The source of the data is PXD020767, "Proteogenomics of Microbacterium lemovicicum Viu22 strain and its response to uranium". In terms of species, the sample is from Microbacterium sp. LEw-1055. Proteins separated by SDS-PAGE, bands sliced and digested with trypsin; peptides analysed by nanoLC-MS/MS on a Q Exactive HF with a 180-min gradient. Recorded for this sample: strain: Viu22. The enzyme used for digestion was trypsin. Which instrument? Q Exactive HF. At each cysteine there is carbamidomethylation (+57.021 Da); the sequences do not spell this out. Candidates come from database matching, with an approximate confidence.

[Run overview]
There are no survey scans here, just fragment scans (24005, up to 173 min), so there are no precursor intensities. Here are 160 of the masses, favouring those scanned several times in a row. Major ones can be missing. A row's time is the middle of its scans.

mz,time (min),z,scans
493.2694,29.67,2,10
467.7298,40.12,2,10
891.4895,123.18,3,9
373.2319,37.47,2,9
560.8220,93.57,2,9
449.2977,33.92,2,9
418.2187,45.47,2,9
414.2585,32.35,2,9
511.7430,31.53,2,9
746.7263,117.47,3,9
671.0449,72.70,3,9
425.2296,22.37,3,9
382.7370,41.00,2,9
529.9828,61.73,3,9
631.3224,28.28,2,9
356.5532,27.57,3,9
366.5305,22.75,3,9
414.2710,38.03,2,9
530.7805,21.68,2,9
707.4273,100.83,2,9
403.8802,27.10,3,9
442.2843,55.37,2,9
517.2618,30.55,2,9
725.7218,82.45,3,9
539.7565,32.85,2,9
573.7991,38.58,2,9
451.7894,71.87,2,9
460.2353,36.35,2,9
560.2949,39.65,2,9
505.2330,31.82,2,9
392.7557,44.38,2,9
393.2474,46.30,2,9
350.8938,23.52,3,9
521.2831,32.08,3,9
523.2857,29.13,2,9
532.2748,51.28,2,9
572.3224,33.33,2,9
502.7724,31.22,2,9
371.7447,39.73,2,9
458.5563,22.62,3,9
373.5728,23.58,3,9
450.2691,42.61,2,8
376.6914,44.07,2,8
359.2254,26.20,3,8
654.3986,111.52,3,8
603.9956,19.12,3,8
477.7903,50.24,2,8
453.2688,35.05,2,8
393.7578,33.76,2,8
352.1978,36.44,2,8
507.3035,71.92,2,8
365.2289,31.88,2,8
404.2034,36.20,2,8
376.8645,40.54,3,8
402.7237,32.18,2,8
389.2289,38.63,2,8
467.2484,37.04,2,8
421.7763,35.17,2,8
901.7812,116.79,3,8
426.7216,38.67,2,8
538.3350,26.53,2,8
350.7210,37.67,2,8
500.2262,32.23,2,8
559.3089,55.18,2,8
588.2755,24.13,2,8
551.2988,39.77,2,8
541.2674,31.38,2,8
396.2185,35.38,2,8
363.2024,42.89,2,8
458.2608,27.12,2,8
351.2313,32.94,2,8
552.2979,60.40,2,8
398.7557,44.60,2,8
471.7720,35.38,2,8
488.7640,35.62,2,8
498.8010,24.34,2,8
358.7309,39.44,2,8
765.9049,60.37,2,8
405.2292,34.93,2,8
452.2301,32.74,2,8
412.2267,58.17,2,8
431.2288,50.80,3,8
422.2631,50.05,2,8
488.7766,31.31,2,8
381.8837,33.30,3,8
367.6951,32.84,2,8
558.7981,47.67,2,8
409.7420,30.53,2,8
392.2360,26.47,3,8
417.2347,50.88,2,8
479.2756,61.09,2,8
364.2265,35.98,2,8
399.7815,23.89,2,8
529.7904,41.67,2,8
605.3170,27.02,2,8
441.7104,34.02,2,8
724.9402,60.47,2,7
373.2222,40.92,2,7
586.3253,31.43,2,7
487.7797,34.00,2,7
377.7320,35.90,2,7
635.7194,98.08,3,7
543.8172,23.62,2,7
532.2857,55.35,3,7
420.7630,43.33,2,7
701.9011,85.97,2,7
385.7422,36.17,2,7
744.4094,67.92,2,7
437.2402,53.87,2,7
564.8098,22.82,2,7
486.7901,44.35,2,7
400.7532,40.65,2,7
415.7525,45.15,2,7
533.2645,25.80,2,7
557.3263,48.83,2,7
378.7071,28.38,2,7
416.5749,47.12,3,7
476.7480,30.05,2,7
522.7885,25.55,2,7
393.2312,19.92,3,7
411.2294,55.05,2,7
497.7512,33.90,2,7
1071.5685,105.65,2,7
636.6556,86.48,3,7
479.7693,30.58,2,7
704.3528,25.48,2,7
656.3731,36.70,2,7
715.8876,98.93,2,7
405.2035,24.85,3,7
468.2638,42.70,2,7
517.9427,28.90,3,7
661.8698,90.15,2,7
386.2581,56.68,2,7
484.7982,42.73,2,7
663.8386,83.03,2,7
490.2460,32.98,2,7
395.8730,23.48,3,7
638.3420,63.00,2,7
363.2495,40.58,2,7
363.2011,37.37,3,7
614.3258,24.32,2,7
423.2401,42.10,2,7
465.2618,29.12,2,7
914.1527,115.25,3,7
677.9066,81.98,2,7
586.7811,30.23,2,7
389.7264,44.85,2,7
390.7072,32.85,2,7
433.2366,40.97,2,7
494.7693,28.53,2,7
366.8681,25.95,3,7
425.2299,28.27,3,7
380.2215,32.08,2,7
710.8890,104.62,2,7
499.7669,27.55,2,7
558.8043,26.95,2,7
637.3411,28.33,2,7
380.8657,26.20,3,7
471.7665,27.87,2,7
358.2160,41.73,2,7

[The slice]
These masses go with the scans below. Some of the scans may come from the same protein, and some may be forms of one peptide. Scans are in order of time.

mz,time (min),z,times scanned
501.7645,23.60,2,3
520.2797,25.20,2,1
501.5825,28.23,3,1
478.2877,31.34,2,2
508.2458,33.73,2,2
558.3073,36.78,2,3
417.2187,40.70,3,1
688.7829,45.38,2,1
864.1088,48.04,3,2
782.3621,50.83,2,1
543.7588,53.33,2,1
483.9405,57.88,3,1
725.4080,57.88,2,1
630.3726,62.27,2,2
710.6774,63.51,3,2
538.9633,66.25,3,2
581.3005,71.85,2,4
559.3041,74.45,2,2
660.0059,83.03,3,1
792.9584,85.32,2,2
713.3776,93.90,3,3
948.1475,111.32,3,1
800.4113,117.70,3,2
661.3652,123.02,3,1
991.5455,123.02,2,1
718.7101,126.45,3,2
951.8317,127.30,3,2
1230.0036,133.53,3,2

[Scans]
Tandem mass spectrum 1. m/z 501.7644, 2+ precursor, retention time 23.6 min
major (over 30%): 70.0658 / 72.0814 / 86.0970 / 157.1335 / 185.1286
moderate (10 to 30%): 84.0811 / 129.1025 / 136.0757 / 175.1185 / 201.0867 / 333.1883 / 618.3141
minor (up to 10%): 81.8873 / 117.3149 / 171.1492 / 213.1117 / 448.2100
Call: LAAEAVDSAR (high)
What each peak is:
175.1185	y1
333.1883	y3
448.2100	y4
618.3141	y6
185.1286	b2
157.1335	a2
201.0867	internal AE
72.0814	Imm-V
86.0970	Imm-L/I

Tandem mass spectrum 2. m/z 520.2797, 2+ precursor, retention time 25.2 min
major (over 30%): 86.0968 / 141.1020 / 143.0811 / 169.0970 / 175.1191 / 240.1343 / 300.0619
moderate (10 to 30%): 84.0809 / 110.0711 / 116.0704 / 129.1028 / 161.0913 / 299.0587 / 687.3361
Call: APAIAASPADR (fairly high)
What each peak is:
175.1191	y1
687.3361	y7
169.0970	b2
240.1343	b3
141.1020	a2
143.0811	internal AA
86.0968	Imm-L/I

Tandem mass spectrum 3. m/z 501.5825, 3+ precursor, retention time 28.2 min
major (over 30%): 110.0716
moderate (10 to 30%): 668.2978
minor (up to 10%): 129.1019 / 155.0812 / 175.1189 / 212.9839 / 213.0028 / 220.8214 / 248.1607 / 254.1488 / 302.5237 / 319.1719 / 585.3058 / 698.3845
Call: DREIALHGYESGR (fairly high)
What each peak is:
175.1189	y1
319.1719	y3
668.2978	y6
585.3058	b5
698.3845	b6
110.0716	Imm-H

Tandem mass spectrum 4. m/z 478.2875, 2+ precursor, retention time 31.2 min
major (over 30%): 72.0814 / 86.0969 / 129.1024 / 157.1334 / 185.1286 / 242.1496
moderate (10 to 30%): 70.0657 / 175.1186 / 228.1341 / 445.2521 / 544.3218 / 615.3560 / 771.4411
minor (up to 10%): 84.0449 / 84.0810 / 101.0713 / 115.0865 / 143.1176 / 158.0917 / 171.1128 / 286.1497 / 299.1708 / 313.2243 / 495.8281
Call: LAGVAVAAQR (high)
What each peak is:
175.1186	y1
445.2521	y4
544.3218	y5
615.3560	y6
771.4411	y8
185.1286	b2
242.1496	b3
158.0917	y1-NH3
286.1497	y2-NH3
157.1334	a2
143.1176	internal VA-CO
171.1128	internal VA
228.1341	internal AGV
299.1708	internal AGVA
72.0814	Imm-V
84.0449	Imm-Q-NH3
86.0969	Imm-L/I
101.0713	Imm-Q

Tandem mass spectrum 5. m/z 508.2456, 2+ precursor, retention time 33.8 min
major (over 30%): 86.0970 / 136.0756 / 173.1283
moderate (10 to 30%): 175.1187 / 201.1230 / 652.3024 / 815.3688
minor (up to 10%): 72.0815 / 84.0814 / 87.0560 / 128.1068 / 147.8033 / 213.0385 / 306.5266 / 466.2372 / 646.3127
Call: SIYGEGAYR (high)
What each peak is:
175.1187	y1
466.2372	y4
652.3024	y6
815.3688	y7
201.1230	b2
173.1283	a2
86.0970	Imm-L/I
136.0756	Imm-Y

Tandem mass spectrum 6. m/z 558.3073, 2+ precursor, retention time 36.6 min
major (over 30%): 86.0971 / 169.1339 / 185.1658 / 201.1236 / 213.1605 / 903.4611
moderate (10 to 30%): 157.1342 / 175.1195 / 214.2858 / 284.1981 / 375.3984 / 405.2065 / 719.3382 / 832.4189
Call: LVALAQDETR (high)
What each peak is:
175.1195	y1
405.2065	y3
719.3382	y6
832.4189	y7
903.4611	y8
213.1605	b2
284.1981	b3
185.1658	a2
86.0971	Imm-L/I

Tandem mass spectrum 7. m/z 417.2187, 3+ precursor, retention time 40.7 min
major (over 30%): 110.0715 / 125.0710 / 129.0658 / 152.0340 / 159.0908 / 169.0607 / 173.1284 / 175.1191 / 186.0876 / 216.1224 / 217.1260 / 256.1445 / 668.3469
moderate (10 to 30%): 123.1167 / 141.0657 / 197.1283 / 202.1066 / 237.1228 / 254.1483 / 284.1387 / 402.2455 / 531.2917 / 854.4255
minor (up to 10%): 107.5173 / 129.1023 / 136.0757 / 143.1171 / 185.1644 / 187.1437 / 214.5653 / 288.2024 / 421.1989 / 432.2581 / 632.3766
Call: GQIPWHENIR (high)
What each peak is:
175.1191	y1
288.2024	y2
402.2455	y3
531.2917	y4
668.3469	y5
854.4255	y6
186.0876	b2
169.0607	b2-NH3
256.1445	internal PW-CO
284.1387	internal PW
421.1989	internal PWH
110.0715	Imm-H
159.0908	Imm-W

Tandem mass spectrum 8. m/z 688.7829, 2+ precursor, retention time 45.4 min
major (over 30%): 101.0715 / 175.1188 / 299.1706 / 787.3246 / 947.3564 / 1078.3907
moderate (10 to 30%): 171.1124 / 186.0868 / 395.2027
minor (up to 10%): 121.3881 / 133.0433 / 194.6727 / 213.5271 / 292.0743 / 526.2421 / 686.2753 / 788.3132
Call: LGQMCTCMGYR (high)
What each peak is:
175.1188	y1
395.2027	y3
526.2421	y4
686.2753	y5
787.3246	y6
947.3564	y7
1078.3907	y8
171.1124	b2
299.1706	b3
186.0868	internal GQ
101.0715	Imm-Q
133.0433	Imm-C(cam)

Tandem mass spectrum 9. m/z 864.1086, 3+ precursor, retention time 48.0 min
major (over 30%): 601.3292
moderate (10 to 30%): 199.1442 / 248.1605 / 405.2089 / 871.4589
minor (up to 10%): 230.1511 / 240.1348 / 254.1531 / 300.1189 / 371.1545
Call: AKTPAAPAPSDAPSDGTALNGVPVGGSGK (low)
What each peak is:
405.2089	y5
601.3292	y7
871.4589	y10
230.1511	internal KT
240.1348	internal PAA
300.1189	internal PSD
371.1545	internal APSD

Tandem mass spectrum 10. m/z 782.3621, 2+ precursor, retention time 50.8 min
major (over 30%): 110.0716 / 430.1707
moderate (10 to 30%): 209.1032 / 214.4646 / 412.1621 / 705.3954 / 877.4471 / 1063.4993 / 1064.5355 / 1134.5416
Call: EYHAADGDLQAAFR (fairly high)
What each peak is:
705.3954	y6
877.4471	y8
1063.4993	y10
1134.5416	y11
430.1707	b3
412.1621	b3-H2O
209.1032	internal HA
110.0716	Imm-H

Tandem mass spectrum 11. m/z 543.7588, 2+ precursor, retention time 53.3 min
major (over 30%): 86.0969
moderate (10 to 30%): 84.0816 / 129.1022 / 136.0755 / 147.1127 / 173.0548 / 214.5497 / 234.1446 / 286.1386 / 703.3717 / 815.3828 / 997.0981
Call: DGVEAFYASK (fairly high)
What each peak is:
147.1127	y1
234.1446	y2
815.3828	y7
173.0548	b2
129.1022	y1-H2O
286.1386	internal GVE
84.0816	Imm-K-NH3
136.0755	Imm-Y

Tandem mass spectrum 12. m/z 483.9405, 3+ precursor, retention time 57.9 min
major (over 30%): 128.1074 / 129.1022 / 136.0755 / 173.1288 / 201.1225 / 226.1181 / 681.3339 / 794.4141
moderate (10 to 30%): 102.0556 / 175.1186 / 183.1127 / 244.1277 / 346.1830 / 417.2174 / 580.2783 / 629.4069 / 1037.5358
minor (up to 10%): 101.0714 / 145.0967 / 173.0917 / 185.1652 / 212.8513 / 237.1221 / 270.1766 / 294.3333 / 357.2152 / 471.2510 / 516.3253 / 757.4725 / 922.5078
Call: VTVLDKLTYAGNR (high)
What each peak is:
175.1186	y1
346.1830	y3
417.2174	y4
580.2783	y5
681.3339	y6
794.4141	y7
922.5078	y8
1037.5358	y9
201.1225	b2
183.1127	b2-H2O
173.1288	a2
244.1277	internal DK
357.2152	internal LDK
136.0755	Imm-Y

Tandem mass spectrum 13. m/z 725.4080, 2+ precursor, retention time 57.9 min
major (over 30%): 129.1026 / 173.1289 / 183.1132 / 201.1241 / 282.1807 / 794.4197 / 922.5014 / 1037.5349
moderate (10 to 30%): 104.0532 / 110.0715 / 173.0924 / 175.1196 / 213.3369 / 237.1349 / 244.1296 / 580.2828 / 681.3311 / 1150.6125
The same neutral mass as scan 12, at another charge and at about the same time. Recurring here: scan 12's b2, y1, y5, y6, y7, y8 and y9.
Call: VTVLDKLTYAGNR (high)
What each peak is:
175.1196	y1
580.2828	y5
681.3311	y6
794.4197	y7
922.5014	y8
1037.5349	y9
1150.6125	y10
201.1241	b2
183.1132	b2-H2O
282.1807	b3-H2O
173.1289	a2
244.1296	internal DK

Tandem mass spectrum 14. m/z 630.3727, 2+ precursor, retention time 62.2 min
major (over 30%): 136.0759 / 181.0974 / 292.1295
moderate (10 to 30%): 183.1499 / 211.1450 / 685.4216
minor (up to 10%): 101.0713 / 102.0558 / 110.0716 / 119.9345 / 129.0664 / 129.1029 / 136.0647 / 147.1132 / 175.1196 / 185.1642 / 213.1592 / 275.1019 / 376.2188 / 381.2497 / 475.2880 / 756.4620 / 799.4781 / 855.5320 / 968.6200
Call: YQIVAPIVTQK (high)
What each peak is:
147.1132	y1
376.2188	y3
475.2880	y4
685.4216	y6
756.4620	y7
855.5320	y8
968.6200	y9
292.1295	b2
129.1029	y1-H2O
275.1019	b2-NH3
183.1499	internal PI-CO
185.1642	internal IV-CO
211.1450	internal PI
213.1592	internal IV
381.2497	internal IVAP
101.0713	Imm-Q
136.0759	Imm-Y

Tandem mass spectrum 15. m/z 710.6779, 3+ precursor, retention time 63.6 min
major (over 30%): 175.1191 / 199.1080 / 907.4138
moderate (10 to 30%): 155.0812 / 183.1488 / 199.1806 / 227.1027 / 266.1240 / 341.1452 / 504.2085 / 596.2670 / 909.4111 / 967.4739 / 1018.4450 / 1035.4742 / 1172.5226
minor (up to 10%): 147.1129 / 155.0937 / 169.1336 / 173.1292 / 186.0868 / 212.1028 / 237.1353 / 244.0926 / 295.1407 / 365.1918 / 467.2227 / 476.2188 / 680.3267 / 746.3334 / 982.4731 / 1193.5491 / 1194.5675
Call: LPGGEYIEVHQPVDEYER (fairly high)
What each peak is:
175.1191	y1
467.2227	y3
596.2670	y4
907.4138	y7
1035.4742	y8
1172.5226	y9
1018.4450	y8-NH3
183.1488	a2
155.0812	internal PG
212.1028	internal PGG
237.1353	internal VH
244.0926	internal GGE
266.1240	internal HQ
341.1452	internal PGGE
365.1918	internal VHQ
504.2085	internal PGGEY

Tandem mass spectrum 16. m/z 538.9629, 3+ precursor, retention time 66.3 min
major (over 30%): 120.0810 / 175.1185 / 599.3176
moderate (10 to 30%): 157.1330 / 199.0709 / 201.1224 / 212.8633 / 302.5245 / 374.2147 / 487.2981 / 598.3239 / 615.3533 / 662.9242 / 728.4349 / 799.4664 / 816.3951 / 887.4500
Call: RAGMLASEALQLAQR (fairly high)
What each peak is:
175.1185	y1
374.2147	y3
487.2981	y4
615.3533	y5
728.4349	y6
799.4664	y7
816.3951	b8
887.4500	b9
598.3239	y5-NH3

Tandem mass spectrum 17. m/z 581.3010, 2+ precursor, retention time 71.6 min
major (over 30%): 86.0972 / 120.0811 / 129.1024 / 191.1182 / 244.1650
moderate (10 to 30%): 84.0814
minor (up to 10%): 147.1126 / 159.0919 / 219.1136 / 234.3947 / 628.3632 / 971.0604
Call: FAEWGVEVPK (fairly high)
What each peak is:
147.1126	y1
244.1650	y2
628.3632	y6
219.1136	b2
129.1024	y1-H2O
191.1182	a2
84.0814	Imm-K-NH3
120.0811	Imm-F
159.0919	Imm-W

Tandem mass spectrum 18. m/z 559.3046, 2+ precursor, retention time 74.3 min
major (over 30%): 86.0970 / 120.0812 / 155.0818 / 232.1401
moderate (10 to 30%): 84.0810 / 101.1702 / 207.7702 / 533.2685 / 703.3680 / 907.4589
Call: LPGFGLSVDGR (fairly high)
What each peak is:
232.1401	y2
533.2685	y5
703.3680	y7
907.4589	y9
155.0818	internal PG
86.0970	Imm-L/I
120.0812	Imm-F

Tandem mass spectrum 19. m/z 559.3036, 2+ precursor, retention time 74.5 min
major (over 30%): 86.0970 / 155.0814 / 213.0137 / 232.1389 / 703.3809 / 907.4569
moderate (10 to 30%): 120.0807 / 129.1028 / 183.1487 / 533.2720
Same precursor as scan 18 and at about the same time. Shared peaks include scan 18's y2, y5, y7 and y9.
Call: LPGFGLSVDGR (fairly high)
What each peak is:
232.1389	y2
533.2720	y5
703.3809	y7
907.4569	y9
183.1487	a2
155.0814	internal PG
86.0970	Imm-L/I
120.0807	Imm-F

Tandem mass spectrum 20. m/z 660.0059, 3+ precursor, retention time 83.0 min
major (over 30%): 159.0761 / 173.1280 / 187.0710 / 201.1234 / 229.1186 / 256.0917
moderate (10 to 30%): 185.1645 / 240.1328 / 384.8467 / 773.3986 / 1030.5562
Call: DASLVESFVEKPDLETAK (low)
What each peak is:
773.3986	y7
1030.5562	y9
187.0710	b2
201.1234	y2-NH3
256.0917	b3-H2O
159.0761	a2
229.1186	internal VE

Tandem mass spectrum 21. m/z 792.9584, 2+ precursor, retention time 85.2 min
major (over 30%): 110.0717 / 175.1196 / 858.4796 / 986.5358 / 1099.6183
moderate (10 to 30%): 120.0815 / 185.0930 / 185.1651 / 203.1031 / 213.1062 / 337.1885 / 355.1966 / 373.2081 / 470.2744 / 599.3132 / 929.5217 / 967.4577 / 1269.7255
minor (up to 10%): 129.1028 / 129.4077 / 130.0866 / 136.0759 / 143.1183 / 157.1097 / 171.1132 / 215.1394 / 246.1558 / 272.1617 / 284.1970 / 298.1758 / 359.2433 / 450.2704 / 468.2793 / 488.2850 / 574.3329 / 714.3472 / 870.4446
Call: TTIGIIGAGNIGSALAR (high)
What each peak is:
175.1196	y1
246.1558	y2
359.2433	y3
574.3329	y6
858.4796	y9
929.5217	y10
986.5358	y11
1099.6183	y12
1269.7255	y14
203.1031	b2
373.2081	b4
157.1097	y1-H2O
185.0930	b2-H2O
298.1758	b3-H2O
355.1966	b4-H2O
468.2793	b5-H2O
143.1183	internal IG-CO
171.1132	internal IG
215.1394	internal TI
272.1617	internal TIG
284.1970	internal IGI

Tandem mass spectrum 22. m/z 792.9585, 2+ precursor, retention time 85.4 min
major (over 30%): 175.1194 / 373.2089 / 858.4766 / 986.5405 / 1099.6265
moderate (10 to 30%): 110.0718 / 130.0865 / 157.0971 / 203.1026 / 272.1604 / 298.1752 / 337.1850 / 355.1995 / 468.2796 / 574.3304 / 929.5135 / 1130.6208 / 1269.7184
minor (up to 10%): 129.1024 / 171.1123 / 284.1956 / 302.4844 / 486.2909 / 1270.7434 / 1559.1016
The same precursor as scan 21 and at about the same time. The peaks in common include scan 21's b4, y1, y6, y9, y10, y11, y12 and y14.
Call: TTIGIIGAGNIGSALAR (high)
What each peak is:
175.1194	y1
574.3304	y6
858.4766	y9
929.5135	y10
986.5405	y11
1099.6265	y12
1269.7184	y14
203.1026	b2
373.2089	b4
486.2909	b5
298.1752	b3-H2O
355.1995	b4-H2O
468.2796	b5-H2O
171.1123	internal IG
272.1604	internal TIG
284.1956	internal IGI

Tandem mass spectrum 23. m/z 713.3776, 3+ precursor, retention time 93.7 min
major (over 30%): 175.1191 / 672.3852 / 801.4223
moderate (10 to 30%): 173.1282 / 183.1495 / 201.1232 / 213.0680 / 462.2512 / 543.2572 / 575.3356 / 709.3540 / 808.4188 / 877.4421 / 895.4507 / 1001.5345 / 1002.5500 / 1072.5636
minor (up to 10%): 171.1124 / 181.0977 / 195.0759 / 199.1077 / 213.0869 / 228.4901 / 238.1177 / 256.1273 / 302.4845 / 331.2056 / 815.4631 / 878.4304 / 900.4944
Call: TLEHLDVSLETVEPIMGVR (high)
What each peak is:
175.1191	y1
331.2056	y3
462.2512	y4
575.3356	y5
672.3852	y6
801.4223	y7
900.4944	y8
1001.5345	y9
709.3540	b6
808.4188	b7
895.4507	b8
877.4421	b8-H2O
173.1282	internal SL-CO
201.1232	internal SL

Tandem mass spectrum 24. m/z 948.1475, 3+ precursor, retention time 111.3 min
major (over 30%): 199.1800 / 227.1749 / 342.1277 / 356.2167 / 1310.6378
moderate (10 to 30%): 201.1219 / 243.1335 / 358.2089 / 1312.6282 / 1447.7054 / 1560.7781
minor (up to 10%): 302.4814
Call: LIEVEPDEPFILHPGEFALGSTFER (low)
What each peak is:
1310.6378	y12
1447.7054	y13
1560.7781	y14
227.1749	b2
356.2167	b3
199.1800	a2
243.1335	internal IE
342.1277	internal EPD
358.2089	internal PFI

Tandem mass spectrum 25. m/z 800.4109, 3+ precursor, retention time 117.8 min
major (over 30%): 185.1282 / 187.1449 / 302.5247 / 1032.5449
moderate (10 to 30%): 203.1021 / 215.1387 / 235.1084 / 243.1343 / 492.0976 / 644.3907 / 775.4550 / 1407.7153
Call: LATESFTLEDFLEQMQQLKK (low)
What each peak is:
775.4550	y6
1032.5449	y8
1407.7153	y11
185.1282	b2
187.1449	internal TL-CO
215.1387	internal TL
235.1084	internal SF
243.1343	internal LE

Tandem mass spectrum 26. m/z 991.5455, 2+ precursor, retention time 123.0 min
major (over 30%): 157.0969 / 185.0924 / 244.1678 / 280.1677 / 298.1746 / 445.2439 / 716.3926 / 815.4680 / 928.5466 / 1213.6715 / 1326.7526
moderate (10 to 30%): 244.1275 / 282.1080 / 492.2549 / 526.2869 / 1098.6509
Call: SGVDPSLIDAVLVATVSNPK (fairly high)
What each peak is:
244.1678	y2
445.2439	y4
716.3926	y7
815.4680	y8
928.5466	y9
1098.6509	y11
1213.6715	y12
1326.7526	y13
244.1275	b3
157.0969	internal GV
185.0924	internal PS
280.1677	internal PSL-H2O
298.1746	internal PSL
526.2869	internal PSLID

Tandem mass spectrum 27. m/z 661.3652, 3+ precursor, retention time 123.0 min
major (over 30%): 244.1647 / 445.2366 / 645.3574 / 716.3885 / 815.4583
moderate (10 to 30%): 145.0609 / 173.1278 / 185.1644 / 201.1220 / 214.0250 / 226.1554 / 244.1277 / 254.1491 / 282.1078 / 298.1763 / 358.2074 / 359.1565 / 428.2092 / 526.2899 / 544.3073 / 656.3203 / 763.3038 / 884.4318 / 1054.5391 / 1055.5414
Same neutral mass as scan 26, in a different charge state and at about the same time. Shared peaks include that scan's b3, y2, y4, y7 and y8.
Call: SGVDPSLIDAVLVATVSNPK (high)
What each peak is:
244.1647	y2
358.2074	y3
445.2366	y4
544.3073	y5
645.3574	y6
716.3885	y7
815.4583	y8
145.0609	b2
244.1277	b3
359.1565	b4
656.3203	b7
884.4318	b9
1054.5391	b11
226.1554	y2-H2O
428.2092	y4-NH3
526.2899	y5-H2O
173.1278	internal SL-CO
201.1220	internal SL
298.1763	internal PSL
1055.5414	b11 M+1

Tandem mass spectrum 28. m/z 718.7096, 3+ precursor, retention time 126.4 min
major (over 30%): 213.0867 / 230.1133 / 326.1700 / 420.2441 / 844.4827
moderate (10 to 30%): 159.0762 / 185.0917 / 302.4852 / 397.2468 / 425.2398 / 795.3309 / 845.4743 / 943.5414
Call: TGAMFASELFGVVPDLVTTAK (fairly high)
What each peak is:
420.2441	y4
844.4827	y8
943.5414	y9
159.0762	b2
230.1133	b3
795.3309	b8
185.0917	internal PD-CO
213.0867	internal PD
326.1700	internal PDL
425.2398	internal VPDL

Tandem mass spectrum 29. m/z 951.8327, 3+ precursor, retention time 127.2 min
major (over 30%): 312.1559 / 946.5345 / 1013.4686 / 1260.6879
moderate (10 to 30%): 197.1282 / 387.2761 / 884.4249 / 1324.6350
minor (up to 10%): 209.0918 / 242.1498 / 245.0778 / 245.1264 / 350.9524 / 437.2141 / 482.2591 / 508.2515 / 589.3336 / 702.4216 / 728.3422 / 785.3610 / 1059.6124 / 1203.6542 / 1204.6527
Call: DALHAGYGVEPVDIGVGGSIPFISDLVR (high)
What each peak is:
387.2761	y3
589.3336	y5
702.4216	y6
946.5345	y8
1059.6124	y9
1203.6542	y11
1260.6879	y12
437.2141	b4
508.2515	b5
728.3422	b7
785.3610	b8
884.4249	b9
1013.4686	b10
1324.6350	b13
197.1282	internal PV
245.1264	internal PF
312.1559	internal PVD
482.2591	internal PVDIG

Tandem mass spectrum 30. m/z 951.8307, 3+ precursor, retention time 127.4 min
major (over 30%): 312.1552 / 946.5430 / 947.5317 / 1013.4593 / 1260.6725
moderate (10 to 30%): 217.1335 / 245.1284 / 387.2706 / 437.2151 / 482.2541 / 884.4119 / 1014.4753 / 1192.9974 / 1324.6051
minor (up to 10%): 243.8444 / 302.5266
Same precursor as scan 29 and at about the same time. Shared peaks include scan 29's b4, b9, b10, y3, y8 and y12.
Call: DALHAGYGVEPVDIGVGGSIPFISDLVR (fairly high)
What each peak is:
387.2706	y3
946.5430	y8
1260.6725	y12
437.2151	b4
884.4119	b9
1013.4593	b10
1324.6051	b13
217.1335	internal PF-CO
245.1284	internal PF
312.1552	internal PVD
482.2541	internal PVDIG

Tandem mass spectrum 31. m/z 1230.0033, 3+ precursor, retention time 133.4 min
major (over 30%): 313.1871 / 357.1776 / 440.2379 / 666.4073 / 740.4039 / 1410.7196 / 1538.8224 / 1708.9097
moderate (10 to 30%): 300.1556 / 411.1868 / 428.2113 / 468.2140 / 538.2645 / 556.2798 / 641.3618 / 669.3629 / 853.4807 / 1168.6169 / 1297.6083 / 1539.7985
Call: AQLQDIAILTGGQVITEEVGLKLENATTDLLGHAR (fairly high)
What each peak is:
440.2379	y4
666.4073	y6
1168.6169	y11
1410.7196	y13
1538.8224	y14
1708.9097	y16
313.1871	b3
556.2798	b5
669.3629	b6
740.4039	b7
853.4807	b8
538.2645	b5-H2O
641.3618	a6
300.1556	internal DIA
357.1776	internal LQD

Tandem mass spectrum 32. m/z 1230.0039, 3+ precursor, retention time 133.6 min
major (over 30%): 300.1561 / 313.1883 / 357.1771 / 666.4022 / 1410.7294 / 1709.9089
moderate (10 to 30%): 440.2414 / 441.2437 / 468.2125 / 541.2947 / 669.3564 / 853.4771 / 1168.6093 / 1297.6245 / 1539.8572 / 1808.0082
Same precursor as scan 31 and at about the same time. Recurring here: that scan's b3, b6, b8, y4, y6, y11 and y13.
Call: AQLQDIAILTGGQVITEEVGLKLENATTDLLGHAR (fairly high)
What each peak is:
440.2414	y4
666.4022	y6
1168.6093	y11
1297.6245	y12
1410.7294	y13
1808.0082	y17
313.1883	b3
441.2437	b4
669.3564	b6
853.4771	b8
300.1561	internal DIA
357.1771	internal LQD

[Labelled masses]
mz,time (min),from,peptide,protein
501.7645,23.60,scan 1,LAAEAVDSAR,-
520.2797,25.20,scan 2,APAIAASPADR,-
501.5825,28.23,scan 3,DREIALHGYESGR,Cytochrome bc1 complex cytochrome b subunit (A0A2T7WW73)
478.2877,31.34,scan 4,LAGVAVAAQR,-
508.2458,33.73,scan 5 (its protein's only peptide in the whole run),SIYGEGAYR,Epimerase (A0A147EVW1) (rests on one peptide)
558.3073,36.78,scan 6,LVALAQDETR,-
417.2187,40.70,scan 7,GQIPWHENIR,Cytochrome bc1 complex cytochrome b subunit (A0A2T7WW73)
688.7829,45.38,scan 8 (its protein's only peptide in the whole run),LGQMCTCMGYR,Hypothetical luciferase-like monooxygenase (A0A4Y3QNZ2) (rests on one peptide)
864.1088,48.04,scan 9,AKTPAAPAPSDAPSDGTALNGVPVGGSGK (uncertain),-
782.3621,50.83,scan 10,EYHAADGDLQAAFR,-
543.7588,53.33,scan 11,DGVEAFYASK,"dTDP-glucose 4,6-dehydratase (A0A147EVQ8)"
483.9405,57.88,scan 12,VTVLDKLTYAGNR,"dTDP-glucose 4,6-dehydratase (A0A147EVQ8)"
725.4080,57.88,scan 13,VTVLDKLTYAGNR,"dTDP-glucose 4,6-dehydratase (A0A147EVQ8)"
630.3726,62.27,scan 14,YQIVAPIVTQK,-
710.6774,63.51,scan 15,LPGGEYIEVHQPVDEYER,a variant or close relative of Cytochrome bc1 complex cytochrome b subunit (A0A2T7WW73)
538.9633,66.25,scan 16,RAGMLASEALQLAQR,-
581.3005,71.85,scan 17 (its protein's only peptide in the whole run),FAEWGVEVPK,Sugar ABC transporter substrate-binding protein (A0A4Y4B514) (rests on one peptide)
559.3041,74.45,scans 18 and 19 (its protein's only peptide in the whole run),LPGFGLSVDGR,Phosphoglycerate mutase (A0A147EVM1) (rests on one peptide)
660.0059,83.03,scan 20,DASLVESFVEKPDLETAK (uncertain),-
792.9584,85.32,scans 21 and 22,TTIGIIGAGNIGSALAR,-
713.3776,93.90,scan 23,TLEHLDVSLETVEPIMGVR,-
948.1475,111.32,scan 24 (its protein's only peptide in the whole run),LIEVEPDEPFILHPGEFALGSTFER (uncertain),"dcd, if the peptide is right (rests on one peptide)"
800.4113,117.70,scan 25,LATESFTLEDFLEQMQQLKK (uncertain),-
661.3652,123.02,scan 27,SGVDPSLIDAVLVATVSNPK,-
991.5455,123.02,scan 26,SGVDPSLIDAVLVATVSNPK,-
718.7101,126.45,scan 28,TGAMFASELFGVVPDLVTTAK,-
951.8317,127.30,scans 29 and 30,DALHAGYGVEPVDIGVGGSIPFISDLVR,-
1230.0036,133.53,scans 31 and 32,AQLQDIAILTGGQVITEEVGLKLENATTDLLGHAR,-

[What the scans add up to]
- Scans 3, 7 and 15: 3 peptides of Cytochrome bc1 complex cytochrome b subunit (DC432_02360, A0A2T7WW73, Microbacterium testaceum) or of its close relatives.
- Scans 11, 12 and 13: 2 peptides of dTDP-glucose 4,6-dehydratase (NS220_11990, A0A147EVQ8, Microbacterium testaceum). These scans cover residues 29-41 and 321-330 of its 332 residues.